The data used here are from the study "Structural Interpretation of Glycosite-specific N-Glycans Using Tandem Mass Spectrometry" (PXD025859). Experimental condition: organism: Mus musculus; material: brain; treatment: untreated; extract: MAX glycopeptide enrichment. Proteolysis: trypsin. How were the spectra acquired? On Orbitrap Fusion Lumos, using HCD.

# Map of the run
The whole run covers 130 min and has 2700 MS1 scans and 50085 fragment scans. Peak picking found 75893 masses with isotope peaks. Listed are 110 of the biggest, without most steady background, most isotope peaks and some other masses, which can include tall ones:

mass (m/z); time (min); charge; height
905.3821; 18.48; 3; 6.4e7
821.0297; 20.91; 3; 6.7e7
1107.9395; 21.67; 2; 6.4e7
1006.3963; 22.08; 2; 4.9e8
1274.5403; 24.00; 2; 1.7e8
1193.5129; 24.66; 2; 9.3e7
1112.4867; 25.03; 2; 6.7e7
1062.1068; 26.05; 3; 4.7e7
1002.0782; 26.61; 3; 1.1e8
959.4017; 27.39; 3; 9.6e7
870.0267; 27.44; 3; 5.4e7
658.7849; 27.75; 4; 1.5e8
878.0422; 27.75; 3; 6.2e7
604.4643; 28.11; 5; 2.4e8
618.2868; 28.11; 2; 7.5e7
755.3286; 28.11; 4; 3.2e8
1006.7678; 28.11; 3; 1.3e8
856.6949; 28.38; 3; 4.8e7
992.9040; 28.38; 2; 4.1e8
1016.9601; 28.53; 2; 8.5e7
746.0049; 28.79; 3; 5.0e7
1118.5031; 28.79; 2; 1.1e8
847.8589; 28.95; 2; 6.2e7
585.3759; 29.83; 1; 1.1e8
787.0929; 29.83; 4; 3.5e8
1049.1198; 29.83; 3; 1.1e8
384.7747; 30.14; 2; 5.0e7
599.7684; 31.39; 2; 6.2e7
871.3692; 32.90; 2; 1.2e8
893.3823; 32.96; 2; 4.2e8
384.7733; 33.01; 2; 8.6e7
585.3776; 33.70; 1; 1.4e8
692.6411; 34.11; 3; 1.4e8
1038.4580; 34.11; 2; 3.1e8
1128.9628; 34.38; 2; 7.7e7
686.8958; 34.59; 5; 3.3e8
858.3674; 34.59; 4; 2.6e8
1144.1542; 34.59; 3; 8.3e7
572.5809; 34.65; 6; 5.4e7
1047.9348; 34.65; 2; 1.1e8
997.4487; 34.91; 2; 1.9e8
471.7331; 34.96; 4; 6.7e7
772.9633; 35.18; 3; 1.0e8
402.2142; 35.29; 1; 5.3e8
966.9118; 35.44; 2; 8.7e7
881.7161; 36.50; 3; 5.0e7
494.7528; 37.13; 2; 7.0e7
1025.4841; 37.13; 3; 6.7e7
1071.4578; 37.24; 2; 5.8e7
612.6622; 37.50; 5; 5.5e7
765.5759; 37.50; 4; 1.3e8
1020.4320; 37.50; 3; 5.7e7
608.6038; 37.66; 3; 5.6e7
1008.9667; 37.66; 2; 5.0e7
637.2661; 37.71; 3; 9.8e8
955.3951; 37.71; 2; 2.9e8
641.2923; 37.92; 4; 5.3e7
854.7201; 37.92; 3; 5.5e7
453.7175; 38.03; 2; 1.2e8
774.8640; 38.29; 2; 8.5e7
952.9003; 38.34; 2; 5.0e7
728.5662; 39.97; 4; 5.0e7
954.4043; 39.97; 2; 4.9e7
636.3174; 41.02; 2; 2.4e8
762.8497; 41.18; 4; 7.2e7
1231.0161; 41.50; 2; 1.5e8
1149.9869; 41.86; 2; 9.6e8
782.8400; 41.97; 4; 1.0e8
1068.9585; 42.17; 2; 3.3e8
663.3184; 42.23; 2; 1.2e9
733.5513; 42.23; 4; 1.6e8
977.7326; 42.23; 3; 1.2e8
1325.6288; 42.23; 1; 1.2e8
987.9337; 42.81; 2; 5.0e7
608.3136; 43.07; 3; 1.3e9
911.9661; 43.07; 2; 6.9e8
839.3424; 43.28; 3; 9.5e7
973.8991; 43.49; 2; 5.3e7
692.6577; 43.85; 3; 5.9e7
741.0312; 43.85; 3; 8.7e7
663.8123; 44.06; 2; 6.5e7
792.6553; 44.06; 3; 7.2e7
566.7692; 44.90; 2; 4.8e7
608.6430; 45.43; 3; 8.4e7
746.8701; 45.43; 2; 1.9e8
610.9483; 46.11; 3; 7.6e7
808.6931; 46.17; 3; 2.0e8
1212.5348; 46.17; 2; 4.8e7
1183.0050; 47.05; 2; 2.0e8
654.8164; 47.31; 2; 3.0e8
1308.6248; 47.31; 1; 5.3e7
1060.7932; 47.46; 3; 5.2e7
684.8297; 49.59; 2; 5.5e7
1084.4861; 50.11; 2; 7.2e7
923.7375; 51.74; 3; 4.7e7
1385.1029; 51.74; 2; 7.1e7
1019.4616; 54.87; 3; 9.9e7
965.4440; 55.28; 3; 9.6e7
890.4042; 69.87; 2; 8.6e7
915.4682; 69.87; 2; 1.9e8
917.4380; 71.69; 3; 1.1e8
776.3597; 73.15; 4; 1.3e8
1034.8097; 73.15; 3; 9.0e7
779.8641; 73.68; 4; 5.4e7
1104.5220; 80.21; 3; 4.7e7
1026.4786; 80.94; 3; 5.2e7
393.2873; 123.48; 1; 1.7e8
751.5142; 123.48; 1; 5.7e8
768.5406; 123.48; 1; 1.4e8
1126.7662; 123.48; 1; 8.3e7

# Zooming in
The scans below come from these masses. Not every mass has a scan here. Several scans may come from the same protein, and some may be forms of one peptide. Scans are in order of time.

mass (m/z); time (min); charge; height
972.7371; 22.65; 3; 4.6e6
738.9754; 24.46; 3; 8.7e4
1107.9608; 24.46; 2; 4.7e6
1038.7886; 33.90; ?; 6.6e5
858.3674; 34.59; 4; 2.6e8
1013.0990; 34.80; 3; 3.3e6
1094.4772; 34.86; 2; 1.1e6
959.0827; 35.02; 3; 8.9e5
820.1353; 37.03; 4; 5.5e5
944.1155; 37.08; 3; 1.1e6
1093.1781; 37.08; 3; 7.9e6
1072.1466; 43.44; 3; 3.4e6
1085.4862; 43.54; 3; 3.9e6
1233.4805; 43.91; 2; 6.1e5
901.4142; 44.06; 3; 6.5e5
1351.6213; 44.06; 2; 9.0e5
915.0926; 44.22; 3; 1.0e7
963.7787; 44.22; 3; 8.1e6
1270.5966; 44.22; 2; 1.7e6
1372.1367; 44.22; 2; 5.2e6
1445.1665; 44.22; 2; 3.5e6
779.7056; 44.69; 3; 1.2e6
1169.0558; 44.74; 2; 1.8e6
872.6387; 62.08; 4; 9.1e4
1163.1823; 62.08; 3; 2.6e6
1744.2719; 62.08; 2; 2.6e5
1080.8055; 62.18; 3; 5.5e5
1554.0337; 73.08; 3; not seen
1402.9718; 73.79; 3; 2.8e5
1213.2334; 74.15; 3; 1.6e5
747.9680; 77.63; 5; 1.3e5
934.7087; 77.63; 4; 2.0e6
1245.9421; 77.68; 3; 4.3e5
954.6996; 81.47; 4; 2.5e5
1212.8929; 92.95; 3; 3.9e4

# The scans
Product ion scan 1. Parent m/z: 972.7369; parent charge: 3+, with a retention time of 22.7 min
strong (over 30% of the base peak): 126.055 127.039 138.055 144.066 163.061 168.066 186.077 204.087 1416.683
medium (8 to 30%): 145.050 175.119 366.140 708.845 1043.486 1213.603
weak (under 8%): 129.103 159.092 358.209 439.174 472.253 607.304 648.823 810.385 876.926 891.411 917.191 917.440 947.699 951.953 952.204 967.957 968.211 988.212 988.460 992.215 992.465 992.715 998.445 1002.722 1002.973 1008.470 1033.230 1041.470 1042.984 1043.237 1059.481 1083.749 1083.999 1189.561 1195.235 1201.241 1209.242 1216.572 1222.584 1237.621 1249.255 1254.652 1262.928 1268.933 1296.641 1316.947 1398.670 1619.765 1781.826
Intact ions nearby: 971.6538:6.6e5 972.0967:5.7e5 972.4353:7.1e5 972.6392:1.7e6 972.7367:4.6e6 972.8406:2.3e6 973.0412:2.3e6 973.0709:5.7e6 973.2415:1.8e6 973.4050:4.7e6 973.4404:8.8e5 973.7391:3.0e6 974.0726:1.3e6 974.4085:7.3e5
Top candidate: unassigned

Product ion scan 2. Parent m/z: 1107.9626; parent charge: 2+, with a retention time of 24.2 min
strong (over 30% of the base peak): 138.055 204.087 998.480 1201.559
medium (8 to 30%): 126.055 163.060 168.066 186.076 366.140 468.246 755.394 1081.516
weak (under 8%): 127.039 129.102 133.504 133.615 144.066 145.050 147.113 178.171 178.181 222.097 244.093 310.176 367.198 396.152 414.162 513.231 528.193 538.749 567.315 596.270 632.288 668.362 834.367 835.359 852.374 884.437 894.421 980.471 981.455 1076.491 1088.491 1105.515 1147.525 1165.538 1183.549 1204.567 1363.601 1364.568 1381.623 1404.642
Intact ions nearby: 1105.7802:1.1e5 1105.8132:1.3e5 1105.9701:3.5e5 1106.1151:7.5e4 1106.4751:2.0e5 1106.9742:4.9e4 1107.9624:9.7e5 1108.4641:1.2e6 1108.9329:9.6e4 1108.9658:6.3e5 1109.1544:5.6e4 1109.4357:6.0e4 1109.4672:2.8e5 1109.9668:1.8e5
Top candidate: NESTVTGYK with an N-glycan of about 1216 Da, composition not settled, probability 90%
Source protein: Contactin-1 (Cntn1, P12960) (or a close relative)
Peaks accounted for:
129.102 → y1-H2O
138.055 → HexNAc fragment
144.066 → HexNAc fragment
147.113 → y1
168.066 → HexNAc-2H2O
186.076 → HexNAc-H2O
204.087 → HexNAc
244.093 → b2
310.176 → y2
366.140 → HexHexNAc
367.198 → y3
414.162 → b4-H2O
468.246 → y4
513.231 → b5-H2O
528.193 → Hex2HexNAc
567.315 → y5
632.288 → b6
668.362 → y6
755.394 → y7
834.367 → b8-H2O
852.374 → b8
884.437 → y8
998.480 → Y0
1201.559 → Y1
1404.642 → Y2

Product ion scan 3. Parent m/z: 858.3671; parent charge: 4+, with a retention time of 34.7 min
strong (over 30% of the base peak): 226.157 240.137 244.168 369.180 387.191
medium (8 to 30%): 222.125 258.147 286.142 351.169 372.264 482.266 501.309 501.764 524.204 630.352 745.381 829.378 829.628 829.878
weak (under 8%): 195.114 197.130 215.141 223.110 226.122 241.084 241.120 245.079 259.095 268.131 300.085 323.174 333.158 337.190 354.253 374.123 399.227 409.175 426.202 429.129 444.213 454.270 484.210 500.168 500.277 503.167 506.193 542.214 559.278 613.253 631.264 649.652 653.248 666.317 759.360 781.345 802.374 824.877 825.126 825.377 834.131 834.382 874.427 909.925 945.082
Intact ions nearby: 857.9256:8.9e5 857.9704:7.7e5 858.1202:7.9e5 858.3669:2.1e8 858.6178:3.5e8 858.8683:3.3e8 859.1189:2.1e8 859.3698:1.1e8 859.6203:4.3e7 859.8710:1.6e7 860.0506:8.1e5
Top candidate: no peptide assigned

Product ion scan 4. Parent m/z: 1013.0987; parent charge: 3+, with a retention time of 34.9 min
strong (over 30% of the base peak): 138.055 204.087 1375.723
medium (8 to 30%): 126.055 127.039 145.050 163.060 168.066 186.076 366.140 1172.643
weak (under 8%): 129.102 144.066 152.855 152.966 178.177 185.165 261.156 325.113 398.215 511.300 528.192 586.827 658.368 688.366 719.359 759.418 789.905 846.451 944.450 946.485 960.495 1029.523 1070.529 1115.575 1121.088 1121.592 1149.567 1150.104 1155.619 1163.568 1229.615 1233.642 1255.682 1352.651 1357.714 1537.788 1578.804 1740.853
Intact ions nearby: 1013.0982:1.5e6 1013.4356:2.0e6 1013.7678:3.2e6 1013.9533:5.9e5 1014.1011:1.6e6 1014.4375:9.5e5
Top candidate: LVN(HexNAc2Hex9)STFLHNK, probability 90%
Source protein: Synaptic vesicle glycoprotein 2A (Sv2a, Q9JIS5)
Peaks accounted for:
129.102 → y1-H2O
138.055 → HexNAc fragment
144.066 → HexNAc fragment
168.066 → HexNAc-2H2O
185.165 → a2
186.076 → HexNAc-H2O
204.087 → HexNAc
261.156 → y2
366.140 → HexHexNAc
398.215 → y3
511.300 → y4
528.192 → Hex2HexNAc
586.827 → Y0++
658.368 → y5
688.366 → Y1++
759.418 → y6
789.905 → Y2++
846.451 → y7
960.495 → y8
1172.643 → Y0
1375.723 → Y1
1578.804 → Y2
1740.853 → Y3

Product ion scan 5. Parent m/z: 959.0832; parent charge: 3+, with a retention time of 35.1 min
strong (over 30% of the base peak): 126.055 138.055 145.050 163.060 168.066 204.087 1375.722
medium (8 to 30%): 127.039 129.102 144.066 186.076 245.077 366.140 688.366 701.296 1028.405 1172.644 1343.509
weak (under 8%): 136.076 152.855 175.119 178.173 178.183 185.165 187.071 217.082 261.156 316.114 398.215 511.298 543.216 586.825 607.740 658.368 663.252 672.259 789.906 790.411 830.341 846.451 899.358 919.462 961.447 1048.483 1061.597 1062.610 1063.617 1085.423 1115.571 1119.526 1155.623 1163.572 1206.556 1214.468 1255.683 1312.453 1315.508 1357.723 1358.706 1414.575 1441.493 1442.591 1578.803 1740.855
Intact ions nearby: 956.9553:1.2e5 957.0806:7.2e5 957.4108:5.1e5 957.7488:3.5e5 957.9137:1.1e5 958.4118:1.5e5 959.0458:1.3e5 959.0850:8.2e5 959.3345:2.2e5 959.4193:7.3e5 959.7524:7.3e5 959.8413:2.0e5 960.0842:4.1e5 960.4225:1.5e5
Top candidate: LVN(HexNAc2Hex8)STFLHNK, probability 90%
Source protein: Synaptic vesicle glycoprotein 2A (Sv2a, Q9JIS5)
Peaks accounted for:
129.102 → y1-H2O
138.055 → HexNAc fragment
144.066 → HexNAc fragment
168.066 → HexNAc-2H2O
185.165 → a2
186.076 → HexNAc-H2O
204.087 → HexNAc
261.156 → y2
366.140 → HexHexNAc
398.215 → y3
511.298 → y4
586.825 → Y0++
658.368 → y5
688.366 → Y1++
789.906 → Y2++
790.411 → Y2++ 13C
846.451 → y7
1172.644 → Y0
1375.722 → Y1
1578.803 → Y2
1740.855 → Y3

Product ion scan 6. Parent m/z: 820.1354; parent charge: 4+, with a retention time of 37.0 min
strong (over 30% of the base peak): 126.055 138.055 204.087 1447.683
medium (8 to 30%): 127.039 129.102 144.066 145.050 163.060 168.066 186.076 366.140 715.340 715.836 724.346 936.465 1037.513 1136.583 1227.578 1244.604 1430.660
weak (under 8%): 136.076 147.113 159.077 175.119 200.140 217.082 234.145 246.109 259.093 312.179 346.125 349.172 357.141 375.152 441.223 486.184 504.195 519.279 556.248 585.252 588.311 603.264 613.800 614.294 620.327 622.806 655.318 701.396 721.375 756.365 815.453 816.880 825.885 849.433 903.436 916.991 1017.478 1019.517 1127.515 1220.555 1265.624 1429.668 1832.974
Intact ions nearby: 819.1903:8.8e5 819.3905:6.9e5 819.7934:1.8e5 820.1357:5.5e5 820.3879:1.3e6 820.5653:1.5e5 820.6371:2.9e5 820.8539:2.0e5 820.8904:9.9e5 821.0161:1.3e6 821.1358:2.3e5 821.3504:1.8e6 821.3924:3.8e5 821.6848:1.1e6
Top candidate: GKAN(HexNAc5Hex3Fuc1)STGTLVITNPTR, probability 90%
Source protein: Contactin-1 (Cntn1, P12960)
Peaks accounted for:
138.055 → HexNAc fragment
144.066 → HexNAc fragment
159.077 → int TG
168.066 → HexNAc-2H2O
175.119 → y1
186.076 → HexNAc-H2O
200.140 → int KA
204.087 → HexNAc
246.109 → int STG
366.140 → HexHexNAc
588.311 → y5
620.327 → b13-H2O++
701.396 → y6
815.453 → Y0++
916.991 → Y1++
1832.974 → Y1

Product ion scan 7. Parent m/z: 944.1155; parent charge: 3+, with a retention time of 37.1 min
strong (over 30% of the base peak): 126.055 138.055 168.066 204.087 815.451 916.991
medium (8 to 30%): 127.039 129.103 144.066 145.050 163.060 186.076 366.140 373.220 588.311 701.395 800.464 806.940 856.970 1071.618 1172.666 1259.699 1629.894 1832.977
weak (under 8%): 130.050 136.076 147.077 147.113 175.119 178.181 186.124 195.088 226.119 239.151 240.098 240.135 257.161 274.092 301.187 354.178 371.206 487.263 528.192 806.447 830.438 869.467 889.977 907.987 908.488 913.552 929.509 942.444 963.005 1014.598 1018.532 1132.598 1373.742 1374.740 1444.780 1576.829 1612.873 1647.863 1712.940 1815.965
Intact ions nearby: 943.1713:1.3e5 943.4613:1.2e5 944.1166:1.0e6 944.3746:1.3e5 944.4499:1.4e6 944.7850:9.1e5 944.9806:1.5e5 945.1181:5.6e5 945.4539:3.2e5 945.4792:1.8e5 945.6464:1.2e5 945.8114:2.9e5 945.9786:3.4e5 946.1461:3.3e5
Top candidate: GKAN(HexNAc2Hex4Fuc1)STGTLVITNPTR, probability 90%
Source protein: Contactin-1 (Cntn1, P12960)
Peaks accounted for:
138.055 → HexNAc fragment
144.066 → HexNAc fragment
168.066 → HexNAc-2H2O
175.119 → y1
186.076 → HexNAc-H2O
186.124 → b2
204.087 → HexNAc
239.151 → b3-H2O
240.135 → b3-NH3
257.161 → b3
354.178 → b4-NH3
366.140 → HexHexNAc
371.206 → b4
373.220 → y3
487.263 → y4
528.192 → Hex2HexNAc
588.311 → y5
701.395 → y6
800.464 → y7
815.451 → Y0++
830.438 → b9
913.552 → y8
916.991 → Y1++
929.509 → b10
1014.598 → y9
1018.532 → Y2++
1071.618 → y10
1172.666 → y11
1259.699 → y12
1373.742 → y13
1374.740 → y13 13C
1444.780 → y14
1629.894 → Y0
1832.977 → Y1

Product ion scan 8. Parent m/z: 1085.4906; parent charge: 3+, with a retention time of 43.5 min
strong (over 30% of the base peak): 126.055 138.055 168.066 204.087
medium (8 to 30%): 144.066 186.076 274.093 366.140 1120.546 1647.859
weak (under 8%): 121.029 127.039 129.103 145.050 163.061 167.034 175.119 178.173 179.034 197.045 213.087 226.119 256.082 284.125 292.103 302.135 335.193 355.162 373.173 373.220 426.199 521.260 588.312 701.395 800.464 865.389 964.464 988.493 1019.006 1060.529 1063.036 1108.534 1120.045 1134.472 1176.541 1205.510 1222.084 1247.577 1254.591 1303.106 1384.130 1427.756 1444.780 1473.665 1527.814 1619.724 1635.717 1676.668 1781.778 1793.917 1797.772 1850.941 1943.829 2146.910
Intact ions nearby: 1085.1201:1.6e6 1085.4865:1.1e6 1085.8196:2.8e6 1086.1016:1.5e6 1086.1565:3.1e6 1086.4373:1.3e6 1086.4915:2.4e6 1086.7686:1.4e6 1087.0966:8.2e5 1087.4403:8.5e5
Top candidate: ANSTGTLVITNPTR carrying about 1810 Da of N-glycan of unsettled composition, probability 90%
Source protein: Contactin-1 (Cntn1, P12960)
Peaks accounted for:
138.055 → HexNAc fragment
144.066 → HexNAc fragment
168.066 → HexNAc-2H2O
175.119 → y1
186.076 → HexNAc-H2O
204.087 → HexNAc
366.140 → HexHexNAc
373.220 → y3
588.312 → y5
701.395 → y6
800.464 → y7
1444.780 → Y0
1647.859 → Y1
1793.917 → Y1+Fuc
1850.941 → Y2

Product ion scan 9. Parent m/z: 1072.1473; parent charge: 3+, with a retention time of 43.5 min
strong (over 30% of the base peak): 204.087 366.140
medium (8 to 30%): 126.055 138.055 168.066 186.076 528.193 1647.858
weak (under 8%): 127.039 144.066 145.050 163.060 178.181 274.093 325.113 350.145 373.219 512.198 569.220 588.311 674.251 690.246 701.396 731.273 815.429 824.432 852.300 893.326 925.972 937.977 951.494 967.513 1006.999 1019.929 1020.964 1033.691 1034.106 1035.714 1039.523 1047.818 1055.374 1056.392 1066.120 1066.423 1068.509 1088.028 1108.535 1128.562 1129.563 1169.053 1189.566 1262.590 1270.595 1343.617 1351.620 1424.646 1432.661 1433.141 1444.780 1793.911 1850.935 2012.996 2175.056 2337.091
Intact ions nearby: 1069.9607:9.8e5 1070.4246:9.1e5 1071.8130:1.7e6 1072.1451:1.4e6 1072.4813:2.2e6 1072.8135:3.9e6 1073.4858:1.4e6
Top candidate: ANSTGTLVITNPTR plus an N-glycan near 1769 Da; its composition is open, taking the precursor as the M+1 isotope peak, probability 90%
Source protein: Contactin-1 (Cntn1, P12960)
Peaks accounted for:
138.055 → HexNAc fragment
144.066 → HexNAc fragment
168.066 → HexNAc-2H2O
186.076 → HexNAc-H2O
204.087 → HexNAc
366.140 → HexHexNAc
373.219 → y3
512.198 → HexHexNAcFuc
528.193 → Hex2HexNAc
588.311 → y5
701.396 → y6
824.432 → Y1++
925.972 → Y2++
1006.999 → Y3++
1088.028 → Y4++
1169.053 → Y5++
1444.780 → Y0
1647.858 → Y1
1793.911 → Y1+Fuc
1850.935 → Y2
2012.996 → Y3
2175.056 → Y4
2337.091 → Y5

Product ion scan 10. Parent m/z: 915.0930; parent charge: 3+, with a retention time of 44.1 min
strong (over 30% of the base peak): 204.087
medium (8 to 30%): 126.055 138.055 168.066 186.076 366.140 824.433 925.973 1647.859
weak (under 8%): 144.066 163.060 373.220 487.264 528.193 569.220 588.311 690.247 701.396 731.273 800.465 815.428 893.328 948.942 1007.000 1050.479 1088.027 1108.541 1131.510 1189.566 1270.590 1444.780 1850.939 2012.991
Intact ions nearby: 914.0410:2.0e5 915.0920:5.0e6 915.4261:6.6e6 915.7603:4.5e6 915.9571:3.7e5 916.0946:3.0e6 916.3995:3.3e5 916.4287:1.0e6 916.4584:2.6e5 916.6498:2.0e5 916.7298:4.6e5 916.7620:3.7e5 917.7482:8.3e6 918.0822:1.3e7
Top candidate: AN(HexNAc4Hex3)STGTLVITNPTR, probability 90%
Source protein: Contactin-1 (Cntn1, P12960)
Peaks accounted for:
138.055 → HexNAc fragment
144.066 → HexNAc fragment
168.066 → HexNAc-2H2O
186.076 → HexNAc-H2O
204.087 → HexNAc
366.140 → HexHexNAc
373.220 → y3
487.264 → y4
528.193 → Hex2HexNAc
588.311 → y5
701.396 → y6
800.465 → y7
824.433 → Y1++
925.973 → Y2++
1007.000 → Y3++
1088.027 → Y4++
1444.780 → Y0
1647.859 → Y1
1850.939 → Y2
2012.991 → Y3

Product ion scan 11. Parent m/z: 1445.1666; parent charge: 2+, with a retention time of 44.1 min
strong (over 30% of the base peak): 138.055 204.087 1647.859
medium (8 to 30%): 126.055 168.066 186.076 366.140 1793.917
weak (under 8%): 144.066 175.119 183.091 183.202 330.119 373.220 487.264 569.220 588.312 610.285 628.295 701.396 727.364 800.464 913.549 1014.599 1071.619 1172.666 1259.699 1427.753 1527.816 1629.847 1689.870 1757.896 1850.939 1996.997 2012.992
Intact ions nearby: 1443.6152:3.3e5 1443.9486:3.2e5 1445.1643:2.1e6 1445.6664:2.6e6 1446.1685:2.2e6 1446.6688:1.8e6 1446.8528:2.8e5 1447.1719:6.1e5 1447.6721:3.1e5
Top candidate: AN(HexNAc4Hex3Fuc1)STGTLVITNPTR, probability 90%
Source protein: Contactin-1 (Cntn1, P12960)
Peaks accounted for:
138.055 → HexNAc fragment
144.066 → HexNAc fragment
168.066 → HexNAc-2H2O
175.119 → y1
186.076 → HexNAc-H2O
204.087 → HexNAc
366.140 → HexHexNAc
373.220 → y3
487.264 → y4
588.312 → y5
628.295 → b7-NH3
701.396 → y6
727.364 → b8-NH3
800.464 → y7
913.549 → y8
1014.599 → y9
1071.619 → y10
1172.666 → y11
1259.699 → y12
1647.859 → Y1
1793.917 → Y1+Fuc
1850.939 → Y2
1996.997 → Y2+Fuc
2012.992 → Y3

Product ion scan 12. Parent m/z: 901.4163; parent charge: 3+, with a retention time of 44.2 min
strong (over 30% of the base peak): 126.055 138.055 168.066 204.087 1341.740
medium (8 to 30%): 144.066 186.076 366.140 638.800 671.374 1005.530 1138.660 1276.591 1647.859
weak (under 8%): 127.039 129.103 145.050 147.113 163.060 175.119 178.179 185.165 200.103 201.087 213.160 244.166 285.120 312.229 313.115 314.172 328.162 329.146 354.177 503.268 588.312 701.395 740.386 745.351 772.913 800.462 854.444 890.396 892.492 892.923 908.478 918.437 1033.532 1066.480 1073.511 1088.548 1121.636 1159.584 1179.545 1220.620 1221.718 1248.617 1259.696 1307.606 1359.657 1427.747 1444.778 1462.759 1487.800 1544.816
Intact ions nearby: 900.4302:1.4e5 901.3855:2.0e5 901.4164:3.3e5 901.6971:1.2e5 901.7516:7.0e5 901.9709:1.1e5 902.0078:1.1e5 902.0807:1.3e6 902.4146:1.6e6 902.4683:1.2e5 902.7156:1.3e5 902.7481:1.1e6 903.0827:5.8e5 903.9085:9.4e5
Top candidate: AN(HexNAc3Hex4)STGTLVITNPTR, probability 90%
Source protein: Contactin-1 (Cntn1, P12960)
Peaks accounted for:
138.055 → HexNAc fragment
144.066 → HexNAc fragment
168.066 → HexNAc-2H2O
175.119 → y1
185.165 → int LV-CO
186.076 → HexNAc-H2O
204.087 → HexNAc
213.160 → int LV
366.140 → HexHexNAc
588.312 → y5
701.395 → y6
800.462 → y7
1259.696 → y12
1444.778 → Y0
1647.859 → Y1

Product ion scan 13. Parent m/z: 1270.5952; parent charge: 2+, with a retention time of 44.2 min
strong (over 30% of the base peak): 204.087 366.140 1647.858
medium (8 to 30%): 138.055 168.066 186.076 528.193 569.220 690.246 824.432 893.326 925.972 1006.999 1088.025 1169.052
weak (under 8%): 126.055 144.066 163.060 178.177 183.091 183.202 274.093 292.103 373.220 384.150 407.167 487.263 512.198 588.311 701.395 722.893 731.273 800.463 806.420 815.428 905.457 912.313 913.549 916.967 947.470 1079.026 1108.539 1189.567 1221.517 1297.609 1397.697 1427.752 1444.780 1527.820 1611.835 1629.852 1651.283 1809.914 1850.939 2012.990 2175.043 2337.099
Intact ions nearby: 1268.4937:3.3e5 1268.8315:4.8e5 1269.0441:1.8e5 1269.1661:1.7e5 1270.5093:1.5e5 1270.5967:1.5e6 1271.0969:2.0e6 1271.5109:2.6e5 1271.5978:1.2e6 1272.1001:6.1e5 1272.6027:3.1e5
Top candidate: ANSTGTLVITNPTR carrying about 1095 Da of N-glycan of unsettled composition, probability 90%
Source protein: Contactin-1 (Cntn1, P12960)
Peaks accounted for:
138.055 → HexNAc fragment
144.066 → HexNAc fragment
168.066 → HexNAc-2H2O
186.076 → HexNAc-H2O
204.087 → HexNAc
366.140 → HexHexNAc
373.220 → y3
487.263 → y4
528.193 → Hex2HexNAc
588.311 → y5
701.395 → y6
722.893 → Y0++
800.463 → y7
824.432 → Y1++
913.549 → y8
925.972 → Y2++
1006.999 → Y3++
1088.025 → Y4++
1169.052 → Y5++
1444.780 → Y0
1647.858 → Y1
1850.939 → Y2
2012.990 → Y3
2175.043 → Y4
2337.099 → Y5

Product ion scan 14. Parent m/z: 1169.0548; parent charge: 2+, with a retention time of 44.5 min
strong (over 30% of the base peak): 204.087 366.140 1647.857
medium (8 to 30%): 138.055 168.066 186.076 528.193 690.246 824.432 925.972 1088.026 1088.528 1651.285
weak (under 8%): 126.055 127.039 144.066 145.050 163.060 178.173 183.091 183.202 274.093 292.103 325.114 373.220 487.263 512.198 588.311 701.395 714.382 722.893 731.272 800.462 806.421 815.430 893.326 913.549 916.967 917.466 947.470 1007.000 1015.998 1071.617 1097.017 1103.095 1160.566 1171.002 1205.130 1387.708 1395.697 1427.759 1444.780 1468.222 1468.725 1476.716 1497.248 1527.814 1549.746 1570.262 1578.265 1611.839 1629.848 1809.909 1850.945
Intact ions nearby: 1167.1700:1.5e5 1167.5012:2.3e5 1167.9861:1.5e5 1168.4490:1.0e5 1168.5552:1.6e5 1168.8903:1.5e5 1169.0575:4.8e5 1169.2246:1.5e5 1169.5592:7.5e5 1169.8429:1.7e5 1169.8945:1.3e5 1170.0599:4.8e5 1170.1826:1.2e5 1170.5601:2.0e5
Top candidate: ANSTGTLVITNPTR, glycosylated (about 892 Da of glycan, composition uncertain), probability 90%
Source protein: Contactin-1 (Cntn1, P12960)
Peaks accounted for:
138.055 → HexNAc fragment
144.066 → HexNAc fragment
168.066 → HexNAc-2H2O
186.076 → HexNAc-H2O
204.087 → HexNAc
366.140 → HexHexNAc
373.220 → y3
487.263 → y4
528.193 → Hex2HexNAc
588.311 → y5
701.395 → y6
722.893 → Y0++
800.462 → y7
824.432 → Y1++
913.549 → y8
925.972 → Y2++
1007.000 → Y3++
1071.617 → y10
1088.026 → Y4++
1088.528 → Y4++ 13C
1444.780 → Y0
1647.857 → Y1
1850.945 → Y2

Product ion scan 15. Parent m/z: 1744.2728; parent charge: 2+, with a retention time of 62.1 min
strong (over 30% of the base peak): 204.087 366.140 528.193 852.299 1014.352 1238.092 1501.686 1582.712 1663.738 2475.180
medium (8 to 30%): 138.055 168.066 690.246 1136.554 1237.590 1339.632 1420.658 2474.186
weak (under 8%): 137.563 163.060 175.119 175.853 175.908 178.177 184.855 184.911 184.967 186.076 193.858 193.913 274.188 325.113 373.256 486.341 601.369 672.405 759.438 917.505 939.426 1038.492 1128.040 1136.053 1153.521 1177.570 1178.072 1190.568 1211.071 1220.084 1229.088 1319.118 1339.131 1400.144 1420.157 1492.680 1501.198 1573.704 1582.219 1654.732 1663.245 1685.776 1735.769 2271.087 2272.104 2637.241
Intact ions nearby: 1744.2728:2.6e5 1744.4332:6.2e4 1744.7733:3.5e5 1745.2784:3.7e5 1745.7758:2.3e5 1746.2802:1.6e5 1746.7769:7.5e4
Top candidate: YTC(cam)TAQTIVDNSSASADLVVR, glycosylated (about 1216 Da of glycan, composition uncertain), probability 90%
Source protein: Contactin-1 (Cntn1, P12960)
Peaks accounted for:
138.055 → HexNAc fragment
168.066 → HexNAc-2H2O
175.119 → y1
186.076 → HexNAc-H2O
204.087 → HexNAc
274.188 → y2
366.140 → HexHexNAc
373.256 → y3
486.341 → y4
528.193 → Hex2HexNAc
601.369 → y5
672.405 → y6
759.438 → y7
917.505 → y9
939.426 → b8
1038.492 → b9
1136.053 → Y0++
1153.521 → b10
1237.590 → Y1++
1339.131 → Y2++
1420.157 → Y3++
1501.198 → Y4++
1582.219 → Y5++
2271.087 → Y0
2272.104 → Y0 13C
2474.186 → Y1

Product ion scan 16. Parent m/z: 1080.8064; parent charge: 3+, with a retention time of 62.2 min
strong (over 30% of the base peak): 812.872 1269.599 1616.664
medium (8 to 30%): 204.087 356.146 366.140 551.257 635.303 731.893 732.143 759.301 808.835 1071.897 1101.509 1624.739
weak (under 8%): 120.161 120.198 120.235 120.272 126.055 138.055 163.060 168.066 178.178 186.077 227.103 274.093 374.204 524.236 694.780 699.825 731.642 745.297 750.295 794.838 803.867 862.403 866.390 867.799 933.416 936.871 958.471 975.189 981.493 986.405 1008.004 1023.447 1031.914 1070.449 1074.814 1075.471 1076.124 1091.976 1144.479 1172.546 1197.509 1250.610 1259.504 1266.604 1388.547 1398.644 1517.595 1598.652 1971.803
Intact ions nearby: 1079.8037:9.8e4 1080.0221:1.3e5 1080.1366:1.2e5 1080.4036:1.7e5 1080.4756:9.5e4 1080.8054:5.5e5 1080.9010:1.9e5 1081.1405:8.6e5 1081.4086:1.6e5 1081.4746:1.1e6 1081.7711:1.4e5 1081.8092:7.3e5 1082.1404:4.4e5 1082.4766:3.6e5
Top candidate: ELDEHELDYDEEVPEEPAPAAQEEEAEK, probability 90%
Source protein: Zinc finger CCCH domain-containing protein 18 (Zc3h18, Q0P678)
Peaks accounted for:
227.103 → int PE
356.146 → int PEE
524.236 → int PEEPA
551.257 → y10++
635.303 → y12++
694.780 → b11++
699.825 → y13++
750.295 → b12-H2O++
759.301 → b12++
803.867 → y15-H2O++
808.835 → b13++
812.872 → y15++
862.403 → y16++
866.390 → b7
933.416 → y8
986.405 → b16++
1070.449 → b18++
1101.509 → y10
1144.479 → b9
1172.546 → y11
1259.504 → b10
1269.599 → y12
1388.547 → b11
1398.644 → y13
1517.595 → b12
1598.652 → b13-H2O
1616.664 → b13
1624.739 → y15
1971.803 → b16

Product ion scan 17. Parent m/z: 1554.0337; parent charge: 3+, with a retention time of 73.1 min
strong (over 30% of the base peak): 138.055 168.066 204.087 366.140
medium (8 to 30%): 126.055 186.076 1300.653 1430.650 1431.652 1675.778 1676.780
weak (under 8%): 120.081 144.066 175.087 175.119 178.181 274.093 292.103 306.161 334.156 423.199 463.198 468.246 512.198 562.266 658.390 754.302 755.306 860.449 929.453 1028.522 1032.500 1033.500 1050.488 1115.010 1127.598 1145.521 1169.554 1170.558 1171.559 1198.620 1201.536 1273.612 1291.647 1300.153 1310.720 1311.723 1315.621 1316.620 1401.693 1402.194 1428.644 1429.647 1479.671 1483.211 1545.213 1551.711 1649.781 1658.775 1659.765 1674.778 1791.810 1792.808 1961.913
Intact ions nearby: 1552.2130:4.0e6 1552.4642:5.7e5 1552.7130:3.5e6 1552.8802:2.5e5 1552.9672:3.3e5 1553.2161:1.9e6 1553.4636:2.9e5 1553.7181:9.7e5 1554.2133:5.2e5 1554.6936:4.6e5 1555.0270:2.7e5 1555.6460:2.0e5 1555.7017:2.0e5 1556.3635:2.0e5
Top candidate: YIITWDHVVALSNESTVTGYK, glycosylated (about 2264 Da of glycan, composition uncertain), probability 90%
Source protein: Contactin-1 (Cntn1, P12960)
Peaks accounted for:
138.055 → HexNAc fragment
144.066 → HexNAc fragment
168.066 → HexNAc-2H2O
186.076 → HexNAc-H2O
204.087 → HexNAc
366.140 → HexHexNAc
468.246 → y4
512.198 → HexHexNAcFuc
929.453 → b7
1028.522 → b8
1127.598 → b9
1198.620 → b10
1300.153 → Y1++
1300.653 → Y1++ 13C
1311.723 → b11
1401.693 → Y2++
1402.194 → Y2++ 13C

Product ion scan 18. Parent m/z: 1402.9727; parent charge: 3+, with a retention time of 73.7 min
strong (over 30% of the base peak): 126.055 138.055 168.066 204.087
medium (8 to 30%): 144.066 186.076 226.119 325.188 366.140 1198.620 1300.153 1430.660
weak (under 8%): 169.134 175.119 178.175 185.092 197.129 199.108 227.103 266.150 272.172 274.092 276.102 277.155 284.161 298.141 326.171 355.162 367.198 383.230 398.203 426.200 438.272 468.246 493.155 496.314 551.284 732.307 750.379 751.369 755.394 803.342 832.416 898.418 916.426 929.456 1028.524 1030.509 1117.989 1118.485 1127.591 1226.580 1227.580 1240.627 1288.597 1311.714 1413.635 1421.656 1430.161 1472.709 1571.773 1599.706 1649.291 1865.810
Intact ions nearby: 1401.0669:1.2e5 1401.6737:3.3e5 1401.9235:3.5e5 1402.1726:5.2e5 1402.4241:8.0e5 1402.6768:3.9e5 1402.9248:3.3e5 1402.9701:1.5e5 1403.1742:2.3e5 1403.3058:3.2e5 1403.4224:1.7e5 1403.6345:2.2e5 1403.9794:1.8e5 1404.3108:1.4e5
Top candidate: none found

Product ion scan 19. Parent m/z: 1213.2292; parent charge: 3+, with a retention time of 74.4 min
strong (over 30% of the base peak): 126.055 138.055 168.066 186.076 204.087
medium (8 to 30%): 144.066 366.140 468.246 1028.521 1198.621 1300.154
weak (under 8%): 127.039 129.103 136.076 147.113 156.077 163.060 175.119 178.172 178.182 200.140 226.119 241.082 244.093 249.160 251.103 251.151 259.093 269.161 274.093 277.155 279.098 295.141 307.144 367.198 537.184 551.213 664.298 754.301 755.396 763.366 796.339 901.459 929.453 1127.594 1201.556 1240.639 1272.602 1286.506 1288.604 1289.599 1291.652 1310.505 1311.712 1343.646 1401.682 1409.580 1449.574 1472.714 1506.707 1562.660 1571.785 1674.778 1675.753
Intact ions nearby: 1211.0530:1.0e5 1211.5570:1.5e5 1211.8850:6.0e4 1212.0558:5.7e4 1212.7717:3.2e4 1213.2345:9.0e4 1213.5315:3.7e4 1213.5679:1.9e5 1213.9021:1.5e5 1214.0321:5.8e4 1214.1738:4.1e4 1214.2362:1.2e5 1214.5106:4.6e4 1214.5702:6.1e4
Top candidate: YIITWDHVVALSNESTVTGYK, glycosylated (about 1241 Da of glycan, composition uncertain), probability 90%
Source protein: Contactin-1 (Cntn1, P12960)
Peaks accounted for:
129.103 → y1-H2O
136.076 → Y immonium
138.055 → HexNAc fragment
144.066 → HexNAc fragment
147.113 → y1
168.066 → HexNAc-2H2O
186.076 → HexNAc-H2O
204.087 → HexNAc
244.093 → int NE
249.160 → a2
277.155 → b2
366.140 → HexHexNAc
367.198 → y3
468.246 → y4
755.396 → y7
901.459 → a7
929.453 → b7
1028.521 → b8
1127.594 → b9
1198.621 → b10
1300.154 → Y1++
1311.712 → b11
1401.682 → Y2++

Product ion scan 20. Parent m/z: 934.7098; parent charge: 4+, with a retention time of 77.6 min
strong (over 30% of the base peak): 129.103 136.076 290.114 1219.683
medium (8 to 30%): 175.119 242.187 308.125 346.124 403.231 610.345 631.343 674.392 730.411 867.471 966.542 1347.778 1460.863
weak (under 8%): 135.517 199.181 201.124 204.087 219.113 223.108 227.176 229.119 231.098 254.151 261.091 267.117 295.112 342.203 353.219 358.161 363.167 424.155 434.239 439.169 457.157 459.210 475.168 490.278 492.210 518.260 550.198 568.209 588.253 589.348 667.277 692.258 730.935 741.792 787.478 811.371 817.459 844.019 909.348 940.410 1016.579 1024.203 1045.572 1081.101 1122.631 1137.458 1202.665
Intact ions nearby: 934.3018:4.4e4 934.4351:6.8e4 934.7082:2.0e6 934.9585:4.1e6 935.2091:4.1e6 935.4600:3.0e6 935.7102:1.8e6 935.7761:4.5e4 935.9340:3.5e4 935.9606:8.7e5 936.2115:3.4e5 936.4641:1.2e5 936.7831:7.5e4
Top candidate: GSYMEVEDNRS(ph)QVETEDLILKPGVVHVIDIDR, probability 85%
Source protein: Aquaporin-4 (Aqp4, P55088)
Peaks accounted for:
136.076 → Y immonium
175.119 → y1
199.181 → int LI-CO
201.124 → int EV-CO
227.176 → int LI
229.119 → int EV
231.098 → int ET
242.187 → int LK
254.151 → int PGV
261.091 → int ME
267.117 → int YM-CO
290.114 → b3-H2O
295.112 → int YM
308.125 → b3
342.203 → int DLI
346.124 → int TED
353.219 → int PGVV
358.161 → int EVE
403.231 → y3
424.155 → int YME
434.239 → y7++
439.169 → b4
459.210 → int VETE
475.168 → int ETED
490.278 → int PGVVH
518.260 → y4
550.198 → b5-H2O
568.209 → b5
589.348 → int PGVVHV
610.345 → y11++
631.343 → y5
667.277 → b6
674.392 → y12++
730.411 → y6
730.935 → y13++
787.478 → y14++
844.019 → y15++
867.471 → y7
966.542 → y8
1016.579 → y18++
1081.101 → y19++
1122.631 → y10
1202.665 → y11-NH3
1219.683 → y11
1347.778 → y12
1460.863 → y13

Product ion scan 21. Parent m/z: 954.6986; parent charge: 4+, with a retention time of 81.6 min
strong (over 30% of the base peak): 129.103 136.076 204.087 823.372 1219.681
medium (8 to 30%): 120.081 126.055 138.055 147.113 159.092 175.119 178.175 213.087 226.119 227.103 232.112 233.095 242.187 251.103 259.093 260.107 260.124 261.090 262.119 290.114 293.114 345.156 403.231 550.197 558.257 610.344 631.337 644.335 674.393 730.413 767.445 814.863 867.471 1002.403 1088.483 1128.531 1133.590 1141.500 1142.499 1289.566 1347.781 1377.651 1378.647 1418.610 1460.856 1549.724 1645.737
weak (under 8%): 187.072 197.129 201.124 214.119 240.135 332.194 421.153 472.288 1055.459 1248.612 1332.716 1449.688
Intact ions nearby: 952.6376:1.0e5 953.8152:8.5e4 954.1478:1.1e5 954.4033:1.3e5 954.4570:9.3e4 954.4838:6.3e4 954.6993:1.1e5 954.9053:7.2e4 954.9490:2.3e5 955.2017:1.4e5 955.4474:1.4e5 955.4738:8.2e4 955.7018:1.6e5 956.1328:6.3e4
Compared with scan 20, this peptide measures about 79.96 Da heavier. The peaks in common include scan 20's y5, y6, y7, y11, y11++, y12, y12++ and y13.
Top candidate: GS(ph)YMEVEDNRS(ph)QVETEDLILKPGVVHVIDIDR, probability 50% or GS(ph)YMEVEDNRSQVET(ph)EDLILKPGVVHVIDIDR, probability 30% or GSYMEVEDNRS(ph)QVET(ph)EDLILKPGVVHVIDIDR, probability 5%
Source protein: Aquaporin-4 (Aqp4, P55088)
Peaks accounted for, assuming the first:
136.076 → Y immonium
175.119 → y1
290.114 → b3-H3PO4
403.231 → y3
421.153 → b4-H3PO4
550.197 → b5-H3PO4
610.344 → y11++
631.337 → y5
674.393 → y12++
730.413 → y6
867.471 → y7
1219.681 → y11
1347.781 → y12
1460.856 → y13

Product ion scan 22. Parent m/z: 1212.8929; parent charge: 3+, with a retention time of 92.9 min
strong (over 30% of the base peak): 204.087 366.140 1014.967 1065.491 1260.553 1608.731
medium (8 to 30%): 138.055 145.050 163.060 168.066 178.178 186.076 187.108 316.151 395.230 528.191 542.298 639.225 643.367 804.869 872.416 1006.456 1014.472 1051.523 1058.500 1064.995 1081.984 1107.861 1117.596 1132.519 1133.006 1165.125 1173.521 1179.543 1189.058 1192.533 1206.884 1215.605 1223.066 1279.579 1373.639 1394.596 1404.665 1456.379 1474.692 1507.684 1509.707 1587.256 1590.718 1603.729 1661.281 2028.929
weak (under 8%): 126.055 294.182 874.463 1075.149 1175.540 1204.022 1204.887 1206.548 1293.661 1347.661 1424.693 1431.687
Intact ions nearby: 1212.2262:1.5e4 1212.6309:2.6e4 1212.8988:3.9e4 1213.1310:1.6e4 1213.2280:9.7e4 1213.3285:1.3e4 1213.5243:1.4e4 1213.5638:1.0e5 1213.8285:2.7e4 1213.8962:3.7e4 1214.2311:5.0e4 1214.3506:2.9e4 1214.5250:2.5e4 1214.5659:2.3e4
Top candidate: EALKDEYDDLSDLTPAQ(deam)QETLSDWDSQFTFK, probability 60% or EALKDEYDDLSDLTPAQQ(deam)ETLSDWDSQFTFK, probability 35%
Source protein: Membrane-associated progesterone receptor component 1 (Pgrmc1, O55022)
Peaks accounted for, assuming the first:
294.182 → y2
316.151 → int DLS
395.230 → y3
542.298 → y4
804.869 → b14++
872.416 → y7
1006.456 → y17-NH3++
1014.967 → y17++
1058.500 → y8
1065.491 → y18++
1081.984 → b19++
1132.519 → b20++
1173.521 → y9
1179.543 → y20++
1189.058 → b21++
1192.533 → b10
1206.884 → precursor-H2O+++
1223.066 → y21++
1260.553 → y10
1279.579 → b11
1373.639 → y11
1394.596 → b12
1474.692 → y12
1507.684 → b13
1590.718 → b14-H2O
1603.729 → y13
1608.731 → b14
2028.929 → y17

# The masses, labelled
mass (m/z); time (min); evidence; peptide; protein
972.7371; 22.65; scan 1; unknown; -
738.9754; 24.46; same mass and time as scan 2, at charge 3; NESTVTGYK, glycosylated (about 1216 Da of glycan, composition uncertain); Cntn1 (or a close relative)
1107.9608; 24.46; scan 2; NESTVTGYK with an N-glycan of about 1216 Da, composition not settled; Cntn1 (or a close relative)
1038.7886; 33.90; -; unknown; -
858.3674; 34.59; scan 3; unknown; -
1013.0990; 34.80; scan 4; LVN(HexNAc2Hex9)STFLHNK; Sv2a
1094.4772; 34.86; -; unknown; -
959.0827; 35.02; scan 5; LVN(HexNAc2Hex8)STFLHNK; Sv2a
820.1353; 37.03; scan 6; GKAN(HexNAc5Hex3Fuc1)STGTLVITNPTR; Cntn1
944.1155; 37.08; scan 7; GKAN(HexNAc2Hex4Fuc1)STGTLVITNPTR; Cntn1
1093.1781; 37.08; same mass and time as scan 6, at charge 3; GKAN(HexNAc5Hex3Fuc1)STGTLVITNPTR; Cntn1
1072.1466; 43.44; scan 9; ANSTGTLVITNPTR carrying about 1769 Da of N-glycan of unsettled composition, taking the precursor as the M+1 isotope peak; Cntn1
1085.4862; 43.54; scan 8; ANSTGTLVITNPTR, glycosylated (about 1810 Da of glycan, composition uncertain); Cntn1
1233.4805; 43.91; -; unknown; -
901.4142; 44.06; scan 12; AN(HexNAc3Hex4)STGTLVITNPTR; Cntn1
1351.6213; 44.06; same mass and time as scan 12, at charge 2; AN(HexNAc3Hex4)STGTLVITNPTR; Cntn1
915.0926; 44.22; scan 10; AN(HexNAc4Hex3)STGTLVITNPTR; Cntn1
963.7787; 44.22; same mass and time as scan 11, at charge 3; AN(HexNAc4Hex3Fuc1)STGTLVITNPTR; Cntn1
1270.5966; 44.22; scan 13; ANSTGTLVITNPTR with an N-glycan of about 1095 Da, composition not settled; Cntn1
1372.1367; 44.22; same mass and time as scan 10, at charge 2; AN(HexNAc4Hex3)STGTLVITNPTR; Cntn1
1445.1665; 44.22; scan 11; AN(HexNAc4Hex3Fuc1)STGTLVITNPTR; Cntn1
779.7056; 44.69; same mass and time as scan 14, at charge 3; ANSTGTLVITNPTR with an N-glycan of about 892 Da, composition not settled; Cntn1
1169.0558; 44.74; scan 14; ANSTGTLVITNPTR with an N-glycan of about 892 Da, composition not settled; Cntn1
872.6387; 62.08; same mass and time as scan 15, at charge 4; YTC(cam)TAQTIVDNSSASADLVVR, glycosylated (about 1216 Da of glycan, composition uncertain); Cntn1
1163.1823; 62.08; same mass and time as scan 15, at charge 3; YTC(cam)TAQTIVDNSSASADLVVR, glycosylated (about 1216 Da of glycan, composition uncertain); Cntn1
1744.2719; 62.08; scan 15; YTC(cam)TAQTIVDNSSASADLVVR, glycosylated (about 1216 Da of glycan, composition uncertain); Cntn1
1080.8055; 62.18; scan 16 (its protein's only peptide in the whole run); ELDEHELDYDEEVPEEPAPAAQEEEAEK; Zc3h18 (rests on one peptide)
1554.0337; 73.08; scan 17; YIITWDHVVALSNESTVTGYK, glycosylated (about 2264 Da of glycan, composition uncertain); Cntn1
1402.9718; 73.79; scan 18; unknown; -
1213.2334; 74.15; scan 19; YIITWDHVVALSNESTVTGYK carrying about 1241 Da of N-glycan of unsettled composition; Cntn1
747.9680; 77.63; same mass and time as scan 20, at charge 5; GSYMEVEDNRS(ph)QVETEDLILKPGVVHVIDIDR; Aqp4
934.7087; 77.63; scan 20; GSYMEVEDNRS(ph)QVETEDLILKPGVVHVIDIDR; Aqp4
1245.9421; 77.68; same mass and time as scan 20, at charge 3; GSYMEVEDNRS(ph)QVETEDLILKPGVVHVIDIDR; Aqp4
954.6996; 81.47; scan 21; GS(ph)YMEVEDNRS(ph)QVETEDLILKPGVVHVIDIDR (site uncertain); Aqp4
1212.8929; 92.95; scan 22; EALKDEYDDLSDLTPAQ(deam)QETLSDWDSQFTFK (site uncertain); Pgrmc1

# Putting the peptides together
- Scans 2, 6, 7, 8, 9, 10, 11, 12, 13, 14, 15, 17 and 19: 5 peptides of Contactin-1 (Cntn1, P12960). These scans cover residues 491-506, 583-603 and 923-943 of its 1020 residues. 1 of the peptides could also come from a close relative.